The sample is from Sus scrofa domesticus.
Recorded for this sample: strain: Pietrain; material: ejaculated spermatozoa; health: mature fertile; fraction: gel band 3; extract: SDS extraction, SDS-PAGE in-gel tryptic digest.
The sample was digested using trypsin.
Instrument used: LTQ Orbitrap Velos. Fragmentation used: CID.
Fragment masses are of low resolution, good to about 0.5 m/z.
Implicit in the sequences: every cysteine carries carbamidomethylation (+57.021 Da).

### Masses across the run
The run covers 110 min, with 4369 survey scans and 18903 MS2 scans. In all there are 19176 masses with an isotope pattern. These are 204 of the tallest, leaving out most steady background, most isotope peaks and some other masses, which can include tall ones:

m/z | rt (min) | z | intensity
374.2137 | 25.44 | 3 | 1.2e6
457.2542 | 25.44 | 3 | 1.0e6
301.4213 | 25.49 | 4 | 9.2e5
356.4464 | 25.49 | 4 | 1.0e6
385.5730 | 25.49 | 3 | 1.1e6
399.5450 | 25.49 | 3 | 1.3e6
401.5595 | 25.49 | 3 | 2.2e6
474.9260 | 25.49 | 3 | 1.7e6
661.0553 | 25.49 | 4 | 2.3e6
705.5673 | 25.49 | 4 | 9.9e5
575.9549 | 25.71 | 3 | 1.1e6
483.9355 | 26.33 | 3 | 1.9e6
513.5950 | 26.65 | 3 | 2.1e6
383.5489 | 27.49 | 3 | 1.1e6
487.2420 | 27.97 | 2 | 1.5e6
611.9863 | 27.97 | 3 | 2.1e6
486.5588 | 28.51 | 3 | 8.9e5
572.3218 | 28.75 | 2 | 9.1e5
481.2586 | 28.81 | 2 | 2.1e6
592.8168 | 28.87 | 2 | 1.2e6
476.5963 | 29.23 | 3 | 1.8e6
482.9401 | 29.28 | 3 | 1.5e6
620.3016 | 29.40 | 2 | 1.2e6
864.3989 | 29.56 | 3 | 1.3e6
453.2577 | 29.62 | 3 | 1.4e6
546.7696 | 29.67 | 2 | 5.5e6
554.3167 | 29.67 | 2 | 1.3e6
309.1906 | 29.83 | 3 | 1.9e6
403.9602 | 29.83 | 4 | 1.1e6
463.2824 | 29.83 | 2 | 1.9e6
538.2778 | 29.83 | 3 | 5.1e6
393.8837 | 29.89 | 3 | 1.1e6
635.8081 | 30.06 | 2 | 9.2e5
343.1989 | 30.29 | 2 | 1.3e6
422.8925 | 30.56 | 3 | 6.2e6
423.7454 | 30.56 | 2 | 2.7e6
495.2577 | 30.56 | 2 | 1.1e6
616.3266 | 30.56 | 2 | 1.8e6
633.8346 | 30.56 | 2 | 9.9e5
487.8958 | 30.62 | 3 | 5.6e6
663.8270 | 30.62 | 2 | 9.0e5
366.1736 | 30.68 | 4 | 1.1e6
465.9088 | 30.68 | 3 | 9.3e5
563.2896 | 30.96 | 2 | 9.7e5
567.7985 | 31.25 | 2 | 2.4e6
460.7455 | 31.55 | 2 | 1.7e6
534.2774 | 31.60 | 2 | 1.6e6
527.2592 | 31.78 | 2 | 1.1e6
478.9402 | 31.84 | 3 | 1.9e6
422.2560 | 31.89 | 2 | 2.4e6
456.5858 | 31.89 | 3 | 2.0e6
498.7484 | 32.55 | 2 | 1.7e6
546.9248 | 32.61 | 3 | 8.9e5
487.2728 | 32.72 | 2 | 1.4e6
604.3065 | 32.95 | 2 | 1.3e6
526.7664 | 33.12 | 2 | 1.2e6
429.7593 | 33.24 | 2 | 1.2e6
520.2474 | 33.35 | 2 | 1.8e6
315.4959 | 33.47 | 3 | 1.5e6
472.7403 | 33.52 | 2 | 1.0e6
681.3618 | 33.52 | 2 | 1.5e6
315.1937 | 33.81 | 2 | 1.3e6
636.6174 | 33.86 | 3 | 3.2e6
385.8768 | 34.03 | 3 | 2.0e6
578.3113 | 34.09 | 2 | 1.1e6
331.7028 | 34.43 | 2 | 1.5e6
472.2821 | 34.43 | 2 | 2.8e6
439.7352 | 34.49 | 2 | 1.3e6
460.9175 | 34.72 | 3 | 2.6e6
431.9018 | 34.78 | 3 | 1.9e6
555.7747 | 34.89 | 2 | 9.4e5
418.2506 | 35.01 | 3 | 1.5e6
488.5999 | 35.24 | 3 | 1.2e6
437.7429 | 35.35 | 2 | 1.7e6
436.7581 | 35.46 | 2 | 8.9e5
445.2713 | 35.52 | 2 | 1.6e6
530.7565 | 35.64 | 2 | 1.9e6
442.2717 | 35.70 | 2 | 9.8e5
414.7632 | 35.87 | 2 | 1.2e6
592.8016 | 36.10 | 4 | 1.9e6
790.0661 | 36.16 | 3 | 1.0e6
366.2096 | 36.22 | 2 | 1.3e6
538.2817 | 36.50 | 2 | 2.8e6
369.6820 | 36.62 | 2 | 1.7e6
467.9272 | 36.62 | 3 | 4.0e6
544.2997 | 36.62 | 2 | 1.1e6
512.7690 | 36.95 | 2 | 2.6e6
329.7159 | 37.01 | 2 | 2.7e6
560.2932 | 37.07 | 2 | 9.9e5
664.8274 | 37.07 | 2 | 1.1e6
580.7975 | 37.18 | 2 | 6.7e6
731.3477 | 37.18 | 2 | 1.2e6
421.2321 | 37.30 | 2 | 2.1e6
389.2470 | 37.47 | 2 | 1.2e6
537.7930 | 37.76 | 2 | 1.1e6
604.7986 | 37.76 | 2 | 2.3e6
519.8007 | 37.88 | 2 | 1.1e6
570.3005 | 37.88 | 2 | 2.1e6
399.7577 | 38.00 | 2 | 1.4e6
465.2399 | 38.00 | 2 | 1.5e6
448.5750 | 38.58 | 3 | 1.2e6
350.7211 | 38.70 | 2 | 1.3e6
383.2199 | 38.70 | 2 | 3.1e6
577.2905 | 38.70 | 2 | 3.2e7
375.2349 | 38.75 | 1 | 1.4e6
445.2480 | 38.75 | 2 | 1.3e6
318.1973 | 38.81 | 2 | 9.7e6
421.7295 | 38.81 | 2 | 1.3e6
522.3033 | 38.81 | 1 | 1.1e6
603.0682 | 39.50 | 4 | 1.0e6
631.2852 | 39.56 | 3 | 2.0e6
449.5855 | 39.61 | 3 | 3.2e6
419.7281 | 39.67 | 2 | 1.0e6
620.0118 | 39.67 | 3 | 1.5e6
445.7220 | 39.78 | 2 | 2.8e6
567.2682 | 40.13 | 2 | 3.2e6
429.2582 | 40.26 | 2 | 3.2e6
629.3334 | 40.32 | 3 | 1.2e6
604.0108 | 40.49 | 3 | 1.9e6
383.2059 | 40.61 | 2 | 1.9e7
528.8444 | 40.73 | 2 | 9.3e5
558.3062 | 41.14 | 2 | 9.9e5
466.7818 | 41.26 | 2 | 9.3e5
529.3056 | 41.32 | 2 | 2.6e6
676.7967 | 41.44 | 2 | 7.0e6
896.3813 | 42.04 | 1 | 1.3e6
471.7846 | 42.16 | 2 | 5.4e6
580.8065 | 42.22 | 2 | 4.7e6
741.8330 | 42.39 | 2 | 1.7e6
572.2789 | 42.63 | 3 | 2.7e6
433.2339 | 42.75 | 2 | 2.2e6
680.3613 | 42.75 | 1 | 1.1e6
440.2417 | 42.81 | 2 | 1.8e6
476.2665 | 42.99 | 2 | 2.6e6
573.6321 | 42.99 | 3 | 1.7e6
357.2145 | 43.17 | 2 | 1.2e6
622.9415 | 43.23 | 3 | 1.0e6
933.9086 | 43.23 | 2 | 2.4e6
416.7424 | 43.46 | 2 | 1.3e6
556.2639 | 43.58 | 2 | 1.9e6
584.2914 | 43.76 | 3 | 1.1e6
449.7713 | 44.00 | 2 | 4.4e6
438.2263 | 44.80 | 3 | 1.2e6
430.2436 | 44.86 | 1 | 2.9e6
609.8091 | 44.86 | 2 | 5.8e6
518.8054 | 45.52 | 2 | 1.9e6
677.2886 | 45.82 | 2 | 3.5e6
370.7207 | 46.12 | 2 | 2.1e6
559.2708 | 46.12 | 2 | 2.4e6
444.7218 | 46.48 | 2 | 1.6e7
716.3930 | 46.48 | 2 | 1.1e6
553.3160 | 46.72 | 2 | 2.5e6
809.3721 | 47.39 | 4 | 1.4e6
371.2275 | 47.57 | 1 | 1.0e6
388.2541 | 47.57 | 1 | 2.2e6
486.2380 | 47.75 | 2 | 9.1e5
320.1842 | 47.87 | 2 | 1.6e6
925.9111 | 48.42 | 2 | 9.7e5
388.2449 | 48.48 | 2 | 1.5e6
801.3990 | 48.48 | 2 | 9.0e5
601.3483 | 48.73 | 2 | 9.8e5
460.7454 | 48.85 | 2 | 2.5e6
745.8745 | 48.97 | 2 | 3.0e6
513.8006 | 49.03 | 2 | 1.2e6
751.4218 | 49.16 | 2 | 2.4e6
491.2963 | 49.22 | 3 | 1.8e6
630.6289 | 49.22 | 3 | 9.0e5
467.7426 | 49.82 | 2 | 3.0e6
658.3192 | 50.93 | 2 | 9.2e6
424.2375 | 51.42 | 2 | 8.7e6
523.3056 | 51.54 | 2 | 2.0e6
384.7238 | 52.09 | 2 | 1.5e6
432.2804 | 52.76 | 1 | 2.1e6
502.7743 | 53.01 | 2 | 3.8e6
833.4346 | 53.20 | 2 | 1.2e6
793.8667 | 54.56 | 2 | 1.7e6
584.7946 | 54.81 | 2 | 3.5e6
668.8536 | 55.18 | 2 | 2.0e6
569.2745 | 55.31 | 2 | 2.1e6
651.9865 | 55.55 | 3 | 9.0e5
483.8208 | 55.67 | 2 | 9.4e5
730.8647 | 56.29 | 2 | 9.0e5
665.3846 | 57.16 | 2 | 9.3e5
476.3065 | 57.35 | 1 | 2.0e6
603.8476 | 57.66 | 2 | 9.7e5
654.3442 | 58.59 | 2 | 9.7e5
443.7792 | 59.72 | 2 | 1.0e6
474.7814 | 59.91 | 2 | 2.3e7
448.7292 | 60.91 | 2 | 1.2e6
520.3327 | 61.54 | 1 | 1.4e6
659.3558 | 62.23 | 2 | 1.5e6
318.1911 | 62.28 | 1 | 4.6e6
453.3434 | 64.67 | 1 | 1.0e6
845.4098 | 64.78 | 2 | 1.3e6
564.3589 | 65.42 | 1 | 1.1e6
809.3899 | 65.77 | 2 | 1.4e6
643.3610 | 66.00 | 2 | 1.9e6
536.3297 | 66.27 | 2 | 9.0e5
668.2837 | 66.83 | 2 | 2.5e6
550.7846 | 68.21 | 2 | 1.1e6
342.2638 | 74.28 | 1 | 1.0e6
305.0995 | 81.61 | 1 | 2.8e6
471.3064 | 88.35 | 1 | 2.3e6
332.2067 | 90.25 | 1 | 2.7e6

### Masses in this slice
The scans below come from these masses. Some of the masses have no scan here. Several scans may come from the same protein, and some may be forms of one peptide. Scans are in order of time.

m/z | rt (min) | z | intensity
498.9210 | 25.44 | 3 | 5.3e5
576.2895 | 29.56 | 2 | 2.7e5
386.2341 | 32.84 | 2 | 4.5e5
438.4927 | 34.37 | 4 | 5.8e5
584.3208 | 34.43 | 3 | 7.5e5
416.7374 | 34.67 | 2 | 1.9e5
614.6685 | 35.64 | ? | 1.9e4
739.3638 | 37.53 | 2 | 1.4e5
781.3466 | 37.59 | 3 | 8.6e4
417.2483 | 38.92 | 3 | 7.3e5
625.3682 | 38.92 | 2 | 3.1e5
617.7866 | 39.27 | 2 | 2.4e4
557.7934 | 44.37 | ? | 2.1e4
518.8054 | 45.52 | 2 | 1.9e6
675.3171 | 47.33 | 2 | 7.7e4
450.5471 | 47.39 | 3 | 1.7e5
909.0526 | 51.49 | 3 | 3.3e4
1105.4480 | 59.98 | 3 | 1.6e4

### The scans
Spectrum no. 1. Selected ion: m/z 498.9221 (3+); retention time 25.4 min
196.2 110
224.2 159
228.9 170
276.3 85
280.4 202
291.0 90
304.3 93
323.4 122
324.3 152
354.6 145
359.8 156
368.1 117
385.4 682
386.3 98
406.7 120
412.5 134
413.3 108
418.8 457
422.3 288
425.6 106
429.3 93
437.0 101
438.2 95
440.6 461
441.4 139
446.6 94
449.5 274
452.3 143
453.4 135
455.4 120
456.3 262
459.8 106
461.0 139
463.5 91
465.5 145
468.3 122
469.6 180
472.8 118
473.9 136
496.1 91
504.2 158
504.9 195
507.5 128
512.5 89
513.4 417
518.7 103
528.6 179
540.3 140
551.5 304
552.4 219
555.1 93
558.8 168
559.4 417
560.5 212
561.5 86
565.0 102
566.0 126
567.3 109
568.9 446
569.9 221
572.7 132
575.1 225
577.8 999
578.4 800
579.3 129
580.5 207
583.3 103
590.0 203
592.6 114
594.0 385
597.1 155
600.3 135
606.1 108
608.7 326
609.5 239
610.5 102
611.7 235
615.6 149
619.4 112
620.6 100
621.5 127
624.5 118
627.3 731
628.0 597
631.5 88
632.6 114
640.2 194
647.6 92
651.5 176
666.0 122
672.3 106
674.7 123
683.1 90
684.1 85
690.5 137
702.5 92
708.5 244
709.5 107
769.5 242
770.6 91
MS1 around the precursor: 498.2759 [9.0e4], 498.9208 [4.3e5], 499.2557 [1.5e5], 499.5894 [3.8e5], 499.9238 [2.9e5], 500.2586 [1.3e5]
Fragment assignments:
y3+ 422.3
y4+ 559.4
y5+ 672.3
y6+ 769.5
y6++ 385.4
y7++ 449.5
y8++ 513.4
y9++ 577.8
y10++ 627.3
y10+++ 418.8
b7++ 412.5
y6+ isotope 770.6
Putative IDs:
* QLVEQQPIHSCR | high
From: Radial spoke head 6 homolog A (RSPH6A, A0A287AGL6)

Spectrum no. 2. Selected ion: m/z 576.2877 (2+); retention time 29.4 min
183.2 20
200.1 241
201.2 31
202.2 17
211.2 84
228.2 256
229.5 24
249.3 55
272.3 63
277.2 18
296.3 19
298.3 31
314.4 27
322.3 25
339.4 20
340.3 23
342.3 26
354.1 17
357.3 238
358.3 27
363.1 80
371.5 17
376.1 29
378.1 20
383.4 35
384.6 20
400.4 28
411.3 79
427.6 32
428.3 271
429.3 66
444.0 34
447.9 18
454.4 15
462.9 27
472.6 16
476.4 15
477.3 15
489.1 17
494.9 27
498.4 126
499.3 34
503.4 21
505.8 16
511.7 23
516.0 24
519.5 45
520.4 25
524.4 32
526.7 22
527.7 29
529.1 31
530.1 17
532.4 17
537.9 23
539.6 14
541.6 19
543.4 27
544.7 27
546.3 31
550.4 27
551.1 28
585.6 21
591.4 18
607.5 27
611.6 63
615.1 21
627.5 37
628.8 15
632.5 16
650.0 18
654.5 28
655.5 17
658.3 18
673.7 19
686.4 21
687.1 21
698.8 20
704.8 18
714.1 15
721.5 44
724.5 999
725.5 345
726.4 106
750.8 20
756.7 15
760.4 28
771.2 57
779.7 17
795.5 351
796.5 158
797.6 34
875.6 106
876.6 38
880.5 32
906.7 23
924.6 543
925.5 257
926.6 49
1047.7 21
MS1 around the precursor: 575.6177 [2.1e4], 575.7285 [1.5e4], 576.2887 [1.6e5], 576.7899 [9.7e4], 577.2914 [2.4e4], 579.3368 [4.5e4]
Fragment assignments:
y2+ 272.3
y4+ 498.4
y6+ 724.5
y6++ 363.1
y7+ 795.5
y8+ 924.6
b2+ 228.2
b3+ 357.3
b4+ 428.3
b6+ 654.5
b8+ 880.5
b2-NH3+ 211.2
b3-NH3+ 340.3
b4-NH3+ 411.3
a2+ 200.1
a4+ 400.4
b3+ isotope 358.3
b4+ isotope 429.3
y4+ isotope 499.3
y6+ isotope 725.5
y7+ isotope 796.5
y8+ isotope 925.5
Putative IDs:
* NIEAPEPEPR | high
From: Radial spoke head 6 homolog A (RSPH6A, A0A287AGL6)

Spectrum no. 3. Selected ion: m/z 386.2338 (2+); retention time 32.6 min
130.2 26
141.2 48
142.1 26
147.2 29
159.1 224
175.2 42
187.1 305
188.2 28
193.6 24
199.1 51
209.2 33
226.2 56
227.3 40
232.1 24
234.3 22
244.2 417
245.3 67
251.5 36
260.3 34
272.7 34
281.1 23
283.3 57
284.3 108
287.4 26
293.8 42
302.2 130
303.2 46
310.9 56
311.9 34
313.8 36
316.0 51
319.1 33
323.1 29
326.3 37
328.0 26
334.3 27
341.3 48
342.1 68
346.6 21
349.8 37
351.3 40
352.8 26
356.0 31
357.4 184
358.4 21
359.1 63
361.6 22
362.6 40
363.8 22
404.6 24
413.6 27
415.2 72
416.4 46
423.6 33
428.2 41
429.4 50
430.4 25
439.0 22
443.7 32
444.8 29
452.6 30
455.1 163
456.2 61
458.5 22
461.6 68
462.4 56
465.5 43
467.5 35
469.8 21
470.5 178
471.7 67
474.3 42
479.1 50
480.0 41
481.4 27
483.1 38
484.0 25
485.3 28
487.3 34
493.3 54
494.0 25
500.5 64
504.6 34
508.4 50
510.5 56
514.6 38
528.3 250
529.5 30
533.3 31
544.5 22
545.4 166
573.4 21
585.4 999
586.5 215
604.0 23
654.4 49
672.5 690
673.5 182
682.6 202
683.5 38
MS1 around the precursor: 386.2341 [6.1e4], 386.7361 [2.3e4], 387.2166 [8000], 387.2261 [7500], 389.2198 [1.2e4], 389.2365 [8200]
Fragment assignments:
y1+ 147.2
y2+ 244.2
y3+ 357.4
y4+ 470.5
y5+ 585.4
y6+ 672.5
b2+ 187.1
b3+ 302.2
b4+ 415.2
b5+ 528.3
b3-H2O+ 284.3
a2+ 159.1
y3+ isotope 358.4
y4+ isotope 471.7
y5+ isotope 586.5
y6+ isotope 673.5
Putative IDs:
* VSDLIPK | high
From: Radial spoke head 6 homolog A (RSPH6A, A0A287AGL6)

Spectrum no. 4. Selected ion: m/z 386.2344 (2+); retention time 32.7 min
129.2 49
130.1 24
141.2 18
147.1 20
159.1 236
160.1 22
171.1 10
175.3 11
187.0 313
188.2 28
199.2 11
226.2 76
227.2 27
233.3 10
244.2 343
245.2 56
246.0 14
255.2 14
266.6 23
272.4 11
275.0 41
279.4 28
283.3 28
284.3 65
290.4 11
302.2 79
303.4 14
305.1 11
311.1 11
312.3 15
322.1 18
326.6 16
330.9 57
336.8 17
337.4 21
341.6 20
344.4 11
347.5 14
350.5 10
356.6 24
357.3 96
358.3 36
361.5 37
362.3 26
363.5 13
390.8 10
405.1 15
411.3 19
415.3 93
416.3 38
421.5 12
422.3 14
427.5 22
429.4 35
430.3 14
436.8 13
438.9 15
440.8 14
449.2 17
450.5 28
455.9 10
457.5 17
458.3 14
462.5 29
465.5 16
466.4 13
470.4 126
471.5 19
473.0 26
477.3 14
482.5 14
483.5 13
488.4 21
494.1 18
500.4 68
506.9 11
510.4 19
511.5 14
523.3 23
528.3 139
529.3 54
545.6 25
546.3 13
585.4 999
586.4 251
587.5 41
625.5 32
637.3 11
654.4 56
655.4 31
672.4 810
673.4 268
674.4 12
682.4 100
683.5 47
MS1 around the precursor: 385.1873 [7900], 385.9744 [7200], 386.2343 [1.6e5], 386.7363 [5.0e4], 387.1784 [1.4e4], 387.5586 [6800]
Same precursor as scan 3 and at about the same time. Recurring here: that scan's b4+, b5+, y1+, y2+, y3+, y4+, y5+ and y6+.
Fragment assignments:
y1+ 147.1
y2+ 244.2
y3+ 357.3
y4+ 470.4
y5+ 585.4
y6+ 672.4
b2+ 187.0
b3+ 302.2
b4+ 415.3
b5+ 528.3
b6+ 625.5
y1-H2O+ 129.2
y2-H2O+ 226.2
y6-H2O+ 654.4
a2+ 159.1
a5+ 500.4
y4+ isotope 471.5
b5+ isotope 529.3
y5+ isotope 586.4
y6+ isotope 673.4
Putative IDs:
* VSDLIPK | high
From: Radial spoke head 6 homolog A (RSPH6A, A0A287AGL6)

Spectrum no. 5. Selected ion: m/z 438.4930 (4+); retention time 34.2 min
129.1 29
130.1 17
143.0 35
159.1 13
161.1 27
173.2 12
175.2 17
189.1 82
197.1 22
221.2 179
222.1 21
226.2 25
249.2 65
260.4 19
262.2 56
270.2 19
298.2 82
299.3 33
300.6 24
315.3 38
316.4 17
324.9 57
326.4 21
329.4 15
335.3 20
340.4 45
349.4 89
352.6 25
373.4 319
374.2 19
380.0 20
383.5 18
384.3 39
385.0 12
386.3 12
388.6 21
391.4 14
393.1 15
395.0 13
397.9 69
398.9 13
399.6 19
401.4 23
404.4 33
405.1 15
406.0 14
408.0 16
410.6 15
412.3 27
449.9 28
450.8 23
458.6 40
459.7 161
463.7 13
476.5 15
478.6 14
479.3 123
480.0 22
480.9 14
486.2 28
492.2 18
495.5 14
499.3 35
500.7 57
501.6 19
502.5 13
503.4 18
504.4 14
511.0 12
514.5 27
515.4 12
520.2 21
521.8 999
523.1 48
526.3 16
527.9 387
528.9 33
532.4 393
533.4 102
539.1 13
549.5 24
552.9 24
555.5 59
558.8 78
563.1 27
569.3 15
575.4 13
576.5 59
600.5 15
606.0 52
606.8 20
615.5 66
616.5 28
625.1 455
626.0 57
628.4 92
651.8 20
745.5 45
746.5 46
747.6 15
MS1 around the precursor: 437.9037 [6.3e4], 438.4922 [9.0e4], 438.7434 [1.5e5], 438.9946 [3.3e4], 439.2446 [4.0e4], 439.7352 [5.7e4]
Fragment assignments:
y2+ 262.2
y4+ 520.2
y6++ 373.4
y8++ 479.3
y9++ 527.9
y11++ 625.1
y12+++ 459.7
y13+++ 521.8
b2+ 189.1
b6++ 349.4
Putative IDs:
* STWKPPPVIPKEESR | high
From: Radial spoke head 6 homolog A (RSPH6A, A0A287AGL6)

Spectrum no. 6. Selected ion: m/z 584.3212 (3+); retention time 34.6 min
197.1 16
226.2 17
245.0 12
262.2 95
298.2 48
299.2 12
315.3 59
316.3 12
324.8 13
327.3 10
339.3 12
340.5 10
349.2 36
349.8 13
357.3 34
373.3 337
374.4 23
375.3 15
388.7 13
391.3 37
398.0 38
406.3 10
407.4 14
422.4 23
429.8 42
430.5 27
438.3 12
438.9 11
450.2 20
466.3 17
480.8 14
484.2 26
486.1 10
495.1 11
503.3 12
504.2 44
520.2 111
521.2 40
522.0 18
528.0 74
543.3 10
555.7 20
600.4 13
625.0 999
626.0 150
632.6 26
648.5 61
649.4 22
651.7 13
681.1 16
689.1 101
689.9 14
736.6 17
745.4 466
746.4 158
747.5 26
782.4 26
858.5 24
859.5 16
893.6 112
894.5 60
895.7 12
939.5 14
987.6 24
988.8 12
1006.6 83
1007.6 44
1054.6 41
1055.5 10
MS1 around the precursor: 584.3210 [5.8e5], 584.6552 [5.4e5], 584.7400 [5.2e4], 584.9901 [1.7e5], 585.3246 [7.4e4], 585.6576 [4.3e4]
Same neutral mass as scan 5, in a different charge state and at about the same time. Recurring here: scan 5's b6++, y2+, y4+, y6++, y9++ and y11++.
Fragment assignments:
y2+ 262.2
y3+ 391.3
y4+ 520.2
y5+ 648.5
y6+ 745.4
y6++ 373.3
y7+ 858.5
y7++ 429.8
y9+ 1054.6
y9++ 528.0
y11++ 625.0
y12++ 689.1
b6++ 349.2
b7++ 398.0
b8+ 893.6
b9+ 1006.6
b3-H2O+ 357.3
y4+ isotope 521.2
y5+ isotope 649.4
y6+ isotope 746.4
y7+ isotope 859.5
b8+ isotope 894.5
b9+ isotope 1007.6
y9+ isotope 1055.5
Putative IDs:
* STWKPPPVIPKEESR | high
From: Radial spoke head 6 homolog A (RSPH6A, A0A287AGL6)

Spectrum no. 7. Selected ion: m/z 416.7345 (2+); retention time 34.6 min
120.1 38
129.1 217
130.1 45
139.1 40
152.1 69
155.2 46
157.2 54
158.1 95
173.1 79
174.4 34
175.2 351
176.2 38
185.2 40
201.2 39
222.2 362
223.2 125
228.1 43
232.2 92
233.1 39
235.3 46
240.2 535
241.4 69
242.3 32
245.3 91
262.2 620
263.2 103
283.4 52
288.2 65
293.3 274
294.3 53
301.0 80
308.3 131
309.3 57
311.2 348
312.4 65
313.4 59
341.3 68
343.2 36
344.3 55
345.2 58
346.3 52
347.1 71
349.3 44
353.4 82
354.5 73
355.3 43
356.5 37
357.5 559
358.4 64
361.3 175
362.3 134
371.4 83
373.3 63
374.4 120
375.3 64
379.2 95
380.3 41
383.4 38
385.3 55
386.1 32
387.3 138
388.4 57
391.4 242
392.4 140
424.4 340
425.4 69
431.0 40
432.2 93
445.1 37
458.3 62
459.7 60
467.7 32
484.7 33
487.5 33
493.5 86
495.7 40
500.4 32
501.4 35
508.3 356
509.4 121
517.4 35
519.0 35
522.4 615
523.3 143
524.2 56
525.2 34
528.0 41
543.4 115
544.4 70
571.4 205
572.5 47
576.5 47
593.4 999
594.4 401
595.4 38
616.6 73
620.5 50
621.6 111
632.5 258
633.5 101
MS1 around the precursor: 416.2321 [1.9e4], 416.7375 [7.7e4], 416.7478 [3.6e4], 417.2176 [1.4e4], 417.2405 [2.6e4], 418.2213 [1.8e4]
Fragment assignments:
y1+ 175.2
y2+ 262.2
y4+ 522.4
y5+ 593.4
y6++ 361.3
b2+ 240.2
b3+ 311.2
b4+ 424.4
b5+ 571.4
y1-H2O+ 157.2
b2-H2O+ 222.2
b3-H2O+ 293.3
a5+ 543.4
imm F 120.1
b4+ isotope 425.4
y4+ isotope 523.3
b5+ isotope 572.5
y5+ isotope 594.4
Putative IDs:
* [-17.0265]-QKALFSR | medium
From: Radial spoke head 6 homolog A (RSPH6A, A0A287AGL6), if the peptide is right

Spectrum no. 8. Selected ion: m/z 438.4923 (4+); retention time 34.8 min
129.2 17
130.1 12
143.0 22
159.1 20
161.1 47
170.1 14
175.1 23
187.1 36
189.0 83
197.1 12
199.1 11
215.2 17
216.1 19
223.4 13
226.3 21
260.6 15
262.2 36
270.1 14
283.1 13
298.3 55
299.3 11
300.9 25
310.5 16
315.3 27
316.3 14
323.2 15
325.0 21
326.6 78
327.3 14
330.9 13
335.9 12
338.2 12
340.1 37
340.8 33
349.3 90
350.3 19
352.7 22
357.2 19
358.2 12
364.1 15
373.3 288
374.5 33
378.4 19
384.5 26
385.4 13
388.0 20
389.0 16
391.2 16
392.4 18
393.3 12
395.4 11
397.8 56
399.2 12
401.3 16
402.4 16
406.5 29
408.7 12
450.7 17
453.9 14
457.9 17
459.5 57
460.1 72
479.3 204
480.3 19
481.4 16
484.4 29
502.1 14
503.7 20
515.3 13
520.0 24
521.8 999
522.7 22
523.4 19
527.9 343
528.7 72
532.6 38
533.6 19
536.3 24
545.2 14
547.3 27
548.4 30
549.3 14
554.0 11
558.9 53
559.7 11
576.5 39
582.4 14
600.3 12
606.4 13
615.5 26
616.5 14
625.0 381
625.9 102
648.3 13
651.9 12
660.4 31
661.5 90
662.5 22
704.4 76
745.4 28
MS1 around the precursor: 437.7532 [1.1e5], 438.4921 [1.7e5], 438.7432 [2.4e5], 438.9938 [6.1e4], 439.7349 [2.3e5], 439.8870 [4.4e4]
The same neutral mass as scan 6, in a different charge state and at about the same time. The peaks in common include scan 6's b6++, b7++, y2+, y6++, y9++ and y11++.
Fragment assignments:
y1+ 175.1
y2+ 262.2
y6++ 373.3
y8++ 479.3
y9++ 527.9
y10++ 576.5
y11++ 625.0
y13+++ 521.8
b2+ 189.0
b6++ 349.3
b7++ 397.8
a2+ 161.1
imm W 159.1
Putative IDs:
* STWKPPPVIPKEESR | high
From: Radial spoke head 6 homolog A (RSPH6A, A0A287AGL6)

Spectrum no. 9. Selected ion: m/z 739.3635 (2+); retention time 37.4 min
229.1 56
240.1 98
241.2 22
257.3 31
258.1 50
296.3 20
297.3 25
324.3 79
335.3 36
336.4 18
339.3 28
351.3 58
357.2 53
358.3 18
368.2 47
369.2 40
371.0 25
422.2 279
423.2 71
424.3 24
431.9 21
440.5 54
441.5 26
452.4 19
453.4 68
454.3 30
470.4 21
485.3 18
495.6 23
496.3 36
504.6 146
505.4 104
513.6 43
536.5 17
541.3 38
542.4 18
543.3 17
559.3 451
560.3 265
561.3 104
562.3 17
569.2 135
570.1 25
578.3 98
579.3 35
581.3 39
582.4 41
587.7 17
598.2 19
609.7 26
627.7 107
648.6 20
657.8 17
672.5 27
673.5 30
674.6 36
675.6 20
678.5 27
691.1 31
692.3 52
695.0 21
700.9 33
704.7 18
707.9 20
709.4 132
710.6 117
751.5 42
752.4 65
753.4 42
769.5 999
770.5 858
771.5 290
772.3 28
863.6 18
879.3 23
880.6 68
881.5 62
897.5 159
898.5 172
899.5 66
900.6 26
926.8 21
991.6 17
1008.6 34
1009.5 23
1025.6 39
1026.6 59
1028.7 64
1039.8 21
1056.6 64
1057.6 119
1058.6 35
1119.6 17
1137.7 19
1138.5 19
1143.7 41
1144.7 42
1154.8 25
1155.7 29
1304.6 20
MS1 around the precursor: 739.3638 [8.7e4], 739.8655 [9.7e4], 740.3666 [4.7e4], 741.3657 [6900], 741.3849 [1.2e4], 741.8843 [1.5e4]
Compared with scan 1, the neutral mass is about 17.03 Da lighter. The peaks in common include scan 1's y3+, y4+, y5+, y6+ and y10++.
Fragment assignments:
y2+ 335.3
y3+ 422.2
y4+ 559.3
y5+ 672.5
y6+ 769.5
y7+ 897.5
y8+ 1025.6
y10++ 627.7
b3+ 324.3
b4+ 453.4
b5+ 581.3
b6+ 709.4
b9+ 1056.6
b10+ 1143.7
y4-H2O+ 541.3
y6-H2O+ 751.5
y6-NH3+ 752.4
y7-NH3+ 880.6
y8-NH3+ 1008.6
y8-H2O++ 504.6
b6-NH3+ 692.3
a3+ 296.3
y3+ isotope 423.2
y4-H2O+ isotope 542.4
y8-NH3+ isotope 1009.5
Putative IDs:
* [-17.0265]-QLVEQQPIHSCR | high
From: Radial spoke head 6 homolog A (RSPH6A, A0A287AGL6)

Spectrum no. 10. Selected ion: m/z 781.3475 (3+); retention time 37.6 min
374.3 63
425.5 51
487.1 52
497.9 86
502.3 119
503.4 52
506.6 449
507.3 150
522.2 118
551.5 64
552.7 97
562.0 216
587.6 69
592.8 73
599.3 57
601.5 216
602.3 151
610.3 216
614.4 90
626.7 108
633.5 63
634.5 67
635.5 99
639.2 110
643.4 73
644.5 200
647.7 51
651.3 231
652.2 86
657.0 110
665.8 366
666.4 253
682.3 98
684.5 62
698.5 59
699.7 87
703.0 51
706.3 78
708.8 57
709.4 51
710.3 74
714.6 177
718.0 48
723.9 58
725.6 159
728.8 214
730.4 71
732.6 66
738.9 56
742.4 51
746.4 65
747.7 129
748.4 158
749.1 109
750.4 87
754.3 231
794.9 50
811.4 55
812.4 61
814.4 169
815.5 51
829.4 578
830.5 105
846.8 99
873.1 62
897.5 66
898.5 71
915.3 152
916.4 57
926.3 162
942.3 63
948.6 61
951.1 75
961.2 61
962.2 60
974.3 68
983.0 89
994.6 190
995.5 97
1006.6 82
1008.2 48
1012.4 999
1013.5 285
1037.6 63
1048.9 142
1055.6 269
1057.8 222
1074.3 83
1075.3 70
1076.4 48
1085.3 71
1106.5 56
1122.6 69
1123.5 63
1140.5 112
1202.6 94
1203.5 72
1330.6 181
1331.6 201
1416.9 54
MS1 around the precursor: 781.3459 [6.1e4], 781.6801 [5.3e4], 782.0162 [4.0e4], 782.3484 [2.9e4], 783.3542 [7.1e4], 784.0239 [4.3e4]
Fragment assignments:
y4+ 522.2
y5+ 651.3
y6+ 814.4
y7+ 915.3
y8+ 1012.4
y8++ 506.6
y9+ 1140.5
y10++ 644.5
y11++ 708.8
y17++ 1057.8
b5+ 599.3
b7+ 829.4
b8+ 926.3
b9+ 1055.6
b10+ 1202.6
b11+ 1330.6
b11++ 665.8
b14++ 846.8
y8-H2O+ 994.6
y9-H2O++ 562.0
b7-H2O+ 811.4
b7-NH3+ 812.4
b11-H2O++ 657.0
b12++ or b6+ 714.6
y5+ isotope 652.2
y6+ isotope 815.5
b7+ isotope 830.5
y7+ isotope 916.4
y8-H2O+ isotope 995.5
y8+ isotope 1013.5
b10+ isotope 1203.5
Putative IDs:
* LDTLRDDPEM[+15.9949]QPTYEM[+15.9949]AER | high
From: Radial spoke head 6 homolog A (RSPH6A, A0A287AGL6)

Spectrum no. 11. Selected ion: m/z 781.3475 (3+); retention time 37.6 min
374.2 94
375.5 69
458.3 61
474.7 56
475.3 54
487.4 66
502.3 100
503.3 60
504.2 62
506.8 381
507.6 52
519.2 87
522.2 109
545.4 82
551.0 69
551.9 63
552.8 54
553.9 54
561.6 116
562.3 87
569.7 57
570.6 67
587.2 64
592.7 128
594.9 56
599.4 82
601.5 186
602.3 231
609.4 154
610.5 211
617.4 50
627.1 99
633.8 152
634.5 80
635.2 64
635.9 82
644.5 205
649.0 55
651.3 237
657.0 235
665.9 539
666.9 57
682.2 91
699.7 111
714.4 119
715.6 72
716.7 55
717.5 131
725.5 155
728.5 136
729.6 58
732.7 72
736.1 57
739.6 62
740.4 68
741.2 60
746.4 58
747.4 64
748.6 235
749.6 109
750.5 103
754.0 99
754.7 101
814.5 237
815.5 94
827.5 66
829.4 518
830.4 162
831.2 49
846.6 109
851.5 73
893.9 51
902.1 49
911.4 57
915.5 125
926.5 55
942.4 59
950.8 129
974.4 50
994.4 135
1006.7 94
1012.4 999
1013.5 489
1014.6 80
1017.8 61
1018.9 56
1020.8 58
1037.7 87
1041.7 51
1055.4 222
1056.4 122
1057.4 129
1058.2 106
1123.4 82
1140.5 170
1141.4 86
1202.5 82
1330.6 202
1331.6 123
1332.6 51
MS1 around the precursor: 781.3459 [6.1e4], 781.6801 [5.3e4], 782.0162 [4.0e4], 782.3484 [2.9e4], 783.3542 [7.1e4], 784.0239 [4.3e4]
Same precursor as scan 10 and at about the same time. The peaks in common include scan 10's y5+, y6+, y7+, y8+, y8++, y9+, y10++ and y17++.
Fragment assignments:
y4+ 522.2
y5+ 651.3
y6+ 814.5
y7+ 915.5
y8+ 1012.4
y8++ 506.8
y9+ 1140.5
y10++ 644.5
y17++ 1057.4
b5+ 599.4
b7+ 829.4
b8+ 926.5
b9+ 1055.4
b10+ 1202.5
b11+ 1330.6
b11++ 665.9
b14++ 846.6
y4-H2O+ 504.2
b10-H2O++ 592.7
b11-H2O++ 657.0
b6+ or b12++ 714.4
y6+ isotope 815.5
b7+ isotope 830.4
y8+ isotope 1013.5
b9+ isotope 1056.4
y9+ isotope 1141.4
b11+ isotope 1331.6
Putative IDs:
* LDTLRDDPEM[+15.9949]QPTYEM[+15.9949]AER | high
From: Radial spoke head 6 homolog A (RSPH6A, A0A287AGL6)

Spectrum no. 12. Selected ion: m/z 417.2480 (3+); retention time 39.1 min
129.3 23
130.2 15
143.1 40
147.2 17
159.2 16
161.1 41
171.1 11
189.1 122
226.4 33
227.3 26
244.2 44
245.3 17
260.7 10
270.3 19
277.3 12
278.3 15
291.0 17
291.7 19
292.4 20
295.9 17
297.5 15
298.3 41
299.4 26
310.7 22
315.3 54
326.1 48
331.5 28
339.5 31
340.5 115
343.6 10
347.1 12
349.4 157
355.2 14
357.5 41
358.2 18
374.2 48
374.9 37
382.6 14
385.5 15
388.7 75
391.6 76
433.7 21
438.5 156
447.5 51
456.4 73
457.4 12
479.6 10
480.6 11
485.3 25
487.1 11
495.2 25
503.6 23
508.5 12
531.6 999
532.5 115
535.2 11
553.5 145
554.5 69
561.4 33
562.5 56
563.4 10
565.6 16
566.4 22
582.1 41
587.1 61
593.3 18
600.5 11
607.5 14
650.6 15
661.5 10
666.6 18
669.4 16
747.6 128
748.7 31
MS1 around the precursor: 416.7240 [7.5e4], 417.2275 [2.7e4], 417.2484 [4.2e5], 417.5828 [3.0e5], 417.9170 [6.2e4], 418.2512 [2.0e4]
Relative to scan 6, the neutral mass is about 501.22 Da lighter. The peaks in common include scan 6's b6++. Shifted by that mass: that scan's y6+ to 244.2 (y2+ here), y7+ to 357.5 (y3+ here), y9+ to 553.5 (y5+ here).
Fragment assignments:
y2+ 244.2
y3+ 357.5
y4+ 456.4
y5+ 553.5
y7+ 747.6
y9++ 531.6
y10++ 582.1
b2+ 189.1
b6++ 349.4
b8++ 447.5
a2+ 161.1
b6-H2O++ or y3-NH3+ 340.5
y8++ or b8-H2O++ 438.5
y4+ isotope 457.4
y5+ isotope 554.5
y7+ isotope 748.7
Putative IDs:
* STWKPPPVIPK | high
From: Radial spoke head 6 homolog A (RSPH6A, A0A287AGL6)

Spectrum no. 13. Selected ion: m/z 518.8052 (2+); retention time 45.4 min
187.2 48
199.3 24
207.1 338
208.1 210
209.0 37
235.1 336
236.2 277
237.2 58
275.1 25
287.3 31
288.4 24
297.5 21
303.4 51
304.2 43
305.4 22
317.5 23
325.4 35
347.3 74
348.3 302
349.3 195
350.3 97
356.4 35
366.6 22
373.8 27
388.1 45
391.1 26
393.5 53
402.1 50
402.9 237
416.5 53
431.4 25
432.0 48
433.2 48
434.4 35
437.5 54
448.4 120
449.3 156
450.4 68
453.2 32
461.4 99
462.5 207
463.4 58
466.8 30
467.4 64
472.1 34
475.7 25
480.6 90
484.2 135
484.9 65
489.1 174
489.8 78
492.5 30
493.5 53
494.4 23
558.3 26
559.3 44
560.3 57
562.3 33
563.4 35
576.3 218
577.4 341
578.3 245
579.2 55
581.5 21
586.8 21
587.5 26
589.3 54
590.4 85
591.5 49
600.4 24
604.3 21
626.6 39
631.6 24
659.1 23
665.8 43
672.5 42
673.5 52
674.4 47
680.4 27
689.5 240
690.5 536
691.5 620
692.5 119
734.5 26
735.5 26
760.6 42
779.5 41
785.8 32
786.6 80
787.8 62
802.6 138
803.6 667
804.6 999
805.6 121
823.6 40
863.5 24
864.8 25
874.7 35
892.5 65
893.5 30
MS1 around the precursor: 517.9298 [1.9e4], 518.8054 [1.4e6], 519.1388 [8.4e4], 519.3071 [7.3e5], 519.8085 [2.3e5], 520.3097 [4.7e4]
Fragment assignments:
y3+ 347.3
y4+ 448.4
y5+ 576.3
y6+ 689.5
y7+ 802.6
b2+ 235.1
b3+ 348.3
b4+ 461.4
b5+ 589.3
b6+ 690.5
y4-NH3+ 431.4
a2+ 207.1
Putative IDs:
* AYLLQTSIK | high
From: Radial spoke head 6 homolog A (RSPH6A, A0A287AGL6)

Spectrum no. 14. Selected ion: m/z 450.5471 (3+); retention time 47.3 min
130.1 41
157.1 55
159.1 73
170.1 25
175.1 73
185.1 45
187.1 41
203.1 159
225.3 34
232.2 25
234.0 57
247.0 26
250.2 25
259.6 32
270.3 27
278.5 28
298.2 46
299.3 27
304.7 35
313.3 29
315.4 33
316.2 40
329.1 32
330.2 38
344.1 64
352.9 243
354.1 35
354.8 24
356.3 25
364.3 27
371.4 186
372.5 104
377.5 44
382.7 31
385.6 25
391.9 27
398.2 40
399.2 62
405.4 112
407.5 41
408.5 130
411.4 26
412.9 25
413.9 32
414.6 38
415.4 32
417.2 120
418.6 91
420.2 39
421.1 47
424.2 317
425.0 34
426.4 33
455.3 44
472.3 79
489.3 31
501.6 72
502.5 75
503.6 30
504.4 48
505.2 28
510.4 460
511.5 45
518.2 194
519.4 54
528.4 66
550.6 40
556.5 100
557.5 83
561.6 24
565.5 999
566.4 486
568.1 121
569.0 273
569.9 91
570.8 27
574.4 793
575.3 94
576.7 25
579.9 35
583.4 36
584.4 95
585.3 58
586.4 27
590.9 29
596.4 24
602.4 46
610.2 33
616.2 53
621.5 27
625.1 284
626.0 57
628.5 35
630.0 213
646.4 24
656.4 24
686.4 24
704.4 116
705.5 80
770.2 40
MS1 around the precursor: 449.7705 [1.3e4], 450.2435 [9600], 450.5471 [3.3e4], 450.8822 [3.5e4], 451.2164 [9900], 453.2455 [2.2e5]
Fragment assignments:
y3+ 371.4
y4+ 518.2
y5+ 704.4
y5++ 352.9
y7++ 510.4
y8++ 574.4
y9++ 625.1
b2+ 203.1
b5+ 646.4
y8-H2O++ 565.5
imm W 159.1
y4+ isotope 519.4
Putative IDs:
* TTQWEWFHSK | high
From: Radial spoke head 6 homolog A (RSPH6A, A0A287AGL6)

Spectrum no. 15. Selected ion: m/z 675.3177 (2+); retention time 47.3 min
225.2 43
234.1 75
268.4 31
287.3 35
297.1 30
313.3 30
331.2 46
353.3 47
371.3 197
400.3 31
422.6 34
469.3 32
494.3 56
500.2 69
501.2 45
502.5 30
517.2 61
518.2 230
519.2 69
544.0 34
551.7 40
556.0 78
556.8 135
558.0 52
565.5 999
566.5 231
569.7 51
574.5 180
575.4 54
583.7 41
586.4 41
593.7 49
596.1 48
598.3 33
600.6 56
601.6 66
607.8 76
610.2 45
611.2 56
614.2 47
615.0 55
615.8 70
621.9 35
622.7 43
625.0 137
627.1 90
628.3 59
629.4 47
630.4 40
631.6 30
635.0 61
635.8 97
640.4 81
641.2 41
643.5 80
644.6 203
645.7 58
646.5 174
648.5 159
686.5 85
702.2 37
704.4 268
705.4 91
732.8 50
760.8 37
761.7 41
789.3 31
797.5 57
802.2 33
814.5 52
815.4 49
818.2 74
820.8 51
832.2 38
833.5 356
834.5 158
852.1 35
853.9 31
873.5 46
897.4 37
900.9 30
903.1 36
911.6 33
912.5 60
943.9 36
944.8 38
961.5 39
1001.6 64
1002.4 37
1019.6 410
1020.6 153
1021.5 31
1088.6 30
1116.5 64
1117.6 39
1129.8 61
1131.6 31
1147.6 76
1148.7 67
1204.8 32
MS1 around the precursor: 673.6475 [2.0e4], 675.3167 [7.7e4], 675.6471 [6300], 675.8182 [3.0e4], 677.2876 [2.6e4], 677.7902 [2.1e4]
Same neutral mass as scan 14, at another charge and at about the same time. Shared peaks include that scan's b5+, y3+, y4+, y5+, y8++ and y9++.
Fragment assignments:
y2+ 234.1
y3+ 371.3
y4+ 518.2
y5+ 704.4
y6+ 833.5
y7+ 1019.6
y8+ 1147.6
y8++ 574.5
y9++ 625.0
b3+ 331.2
b4+ 517.2
b5+ 646.5
b8+ 1116.5
y5-H2O+ 686.5
y7-H2O+ 1001.6
y8-H2O++ 565.5
b3-H2O+ 313.3
b5-H2O+ 628.3
b7-H2O+ 961.5
y4+ isotope 519.2
y5+ isotope 705.4
y6+ isotope 834.5
y7+ isotope 1020.6
b8+ isotope 1117.6
y8+ isotope 1148.7
Putative IDs:
* TTQWEWFHSK | high
From: Radial spoke head 6 homolog A (RSPH6A, A0A287AGL6)

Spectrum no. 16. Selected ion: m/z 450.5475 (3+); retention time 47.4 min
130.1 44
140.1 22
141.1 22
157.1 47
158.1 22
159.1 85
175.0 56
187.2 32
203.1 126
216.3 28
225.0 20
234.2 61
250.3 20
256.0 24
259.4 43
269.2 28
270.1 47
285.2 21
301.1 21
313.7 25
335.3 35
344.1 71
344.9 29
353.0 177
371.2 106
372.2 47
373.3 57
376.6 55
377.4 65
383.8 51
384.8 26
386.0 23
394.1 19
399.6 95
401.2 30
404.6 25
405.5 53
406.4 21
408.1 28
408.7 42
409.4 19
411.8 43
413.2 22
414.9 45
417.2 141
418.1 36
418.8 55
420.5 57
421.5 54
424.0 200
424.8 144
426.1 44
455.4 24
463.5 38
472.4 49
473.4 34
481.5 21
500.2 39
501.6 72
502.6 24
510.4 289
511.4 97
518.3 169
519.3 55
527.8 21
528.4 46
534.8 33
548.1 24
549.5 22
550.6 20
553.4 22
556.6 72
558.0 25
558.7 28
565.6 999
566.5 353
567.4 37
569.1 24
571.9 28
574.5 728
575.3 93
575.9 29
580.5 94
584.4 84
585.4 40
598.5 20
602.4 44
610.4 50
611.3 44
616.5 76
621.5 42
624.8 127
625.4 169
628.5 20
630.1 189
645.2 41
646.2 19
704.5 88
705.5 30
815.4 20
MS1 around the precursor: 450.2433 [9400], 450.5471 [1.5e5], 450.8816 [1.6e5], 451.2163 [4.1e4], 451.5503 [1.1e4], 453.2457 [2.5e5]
Same neutral mass as scan 15, in a different charge state and at about the same time. Shared peaks include scan 15's y2+, y3+, y4+, y5+, y8++ and y9++.
Fragment assignments:
y2+ 234.2
y3+ 371.2
y4+ 518.3
y5+ 704.5
y5++ 353.0
y7++ 510.4
y8++ 574.5
y9++ 624.8
b2+ 203.1
imm W 159.1
y4+ isotope 519.3
y5+ isotope 705.5
Putative IDs:
* TTQWEWFHSK | high
From: Radial spoke head 6 homolog A (RSPH6A, A0A287AGL6)

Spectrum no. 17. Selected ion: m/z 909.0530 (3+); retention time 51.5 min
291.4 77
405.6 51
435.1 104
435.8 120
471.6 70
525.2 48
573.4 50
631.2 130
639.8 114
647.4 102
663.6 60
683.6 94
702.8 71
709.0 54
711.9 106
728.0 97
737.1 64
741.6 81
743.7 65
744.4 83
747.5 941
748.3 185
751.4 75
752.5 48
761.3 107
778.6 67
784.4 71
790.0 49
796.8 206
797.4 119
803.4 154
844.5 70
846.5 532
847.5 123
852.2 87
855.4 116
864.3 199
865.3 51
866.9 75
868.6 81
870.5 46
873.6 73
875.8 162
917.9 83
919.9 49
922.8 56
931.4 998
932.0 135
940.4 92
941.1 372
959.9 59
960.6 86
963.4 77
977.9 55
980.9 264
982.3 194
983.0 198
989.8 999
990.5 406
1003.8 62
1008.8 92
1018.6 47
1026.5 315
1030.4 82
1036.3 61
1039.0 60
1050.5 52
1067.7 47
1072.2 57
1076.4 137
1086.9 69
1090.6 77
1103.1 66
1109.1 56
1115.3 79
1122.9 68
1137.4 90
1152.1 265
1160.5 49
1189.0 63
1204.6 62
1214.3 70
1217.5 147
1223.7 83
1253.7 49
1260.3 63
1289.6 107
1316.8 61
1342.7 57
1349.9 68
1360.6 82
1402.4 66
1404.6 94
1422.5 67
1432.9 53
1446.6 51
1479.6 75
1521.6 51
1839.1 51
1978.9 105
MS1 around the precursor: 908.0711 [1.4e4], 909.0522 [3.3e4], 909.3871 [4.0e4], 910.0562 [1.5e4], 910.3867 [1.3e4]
Fragment assignments:
y6+ 747.5
y7+ 846.5
y9+ 1018.6
y11+ 1204.6
y13+ 1432.9
b8+ 631.2
b13++ 647.4
b14+ 1422.5
b14++ 711.9
b15+ 1521.6
b15++ 761.3
b16++ 796.8
b19++ 940.4
b20+ 1978.9
b20++ 989.8
b23++ 1152.1
y23-H2O++ 1253.7
b10-H2O+ 870.5
b14-H2O+ 1404.6
b14-H2O++ 702.8
b19-H2O++ 931.4
b20-H2O++ 980.9
y6+ isotope 748.3
y7+ isotope 847.5
Putative IDs:
* SGGGEGGEQEM[+15.9949]EEEVADTAVPNIM[+15.9949]EK | fairly high
From: Radial spoke head 6 homolog A (RSPH6A, A0A287AGL6)

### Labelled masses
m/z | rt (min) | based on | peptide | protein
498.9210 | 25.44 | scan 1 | QLVEQQPIHSCR | RSPH6A
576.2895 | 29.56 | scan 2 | NIEAPEPEPR | RSPH6A
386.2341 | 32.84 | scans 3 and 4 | VSDLIPK | RSPH6A
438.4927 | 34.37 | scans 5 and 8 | STWKPPPVIPKEESR | RSPH6A
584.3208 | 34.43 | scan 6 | STWKPPPVIPKEESR | RSPH6A
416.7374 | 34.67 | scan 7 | [-17.0265]-QKALFSR (uncertain) | RSPH6A, if the peptide is right
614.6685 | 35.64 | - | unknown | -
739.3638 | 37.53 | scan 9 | [-17.0265]-QLVEQQPIHSCR | RSPH6A
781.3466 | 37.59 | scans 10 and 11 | LDTLRDDPEM[+15.9949]QPTYEM[+15.9949]AER | RSPH6A
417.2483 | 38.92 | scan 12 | STWKPPPVIPK | RSPH6A
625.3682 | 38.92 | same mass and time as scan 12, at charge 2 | STWKPPPVIPK | RSPH6A
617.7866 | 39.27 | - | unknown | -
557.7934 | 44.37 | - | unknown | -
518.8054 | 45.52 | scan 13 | AYLLQTSIK | RSPH6A
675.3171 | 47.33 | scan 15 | TTQWEWFHSK | RSPH6A
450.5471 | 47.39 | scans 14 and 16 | TTQWEWFHSK | RSPH6A
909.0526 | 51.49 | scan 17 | SGGGEGGEQEM[+15.9949]EEEVADTAVPNIM[+15.9949]EK | RSPH6A
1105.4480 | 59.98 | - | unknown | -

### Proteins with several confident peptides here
- Scans 1, 2, 3, 4, 5, 6, 8, 9, 10, 11, 12, 13, 14, 15, 16 and 17: 9 peptides of Radial spoke head 6 homolog A (RSPH6A, A0A287AGL6). These scans cover residues 194-203, 212-220, 254-282, 290-315, 340-351 and 407-428 of its 725 residues. Scan 7 may belong here too.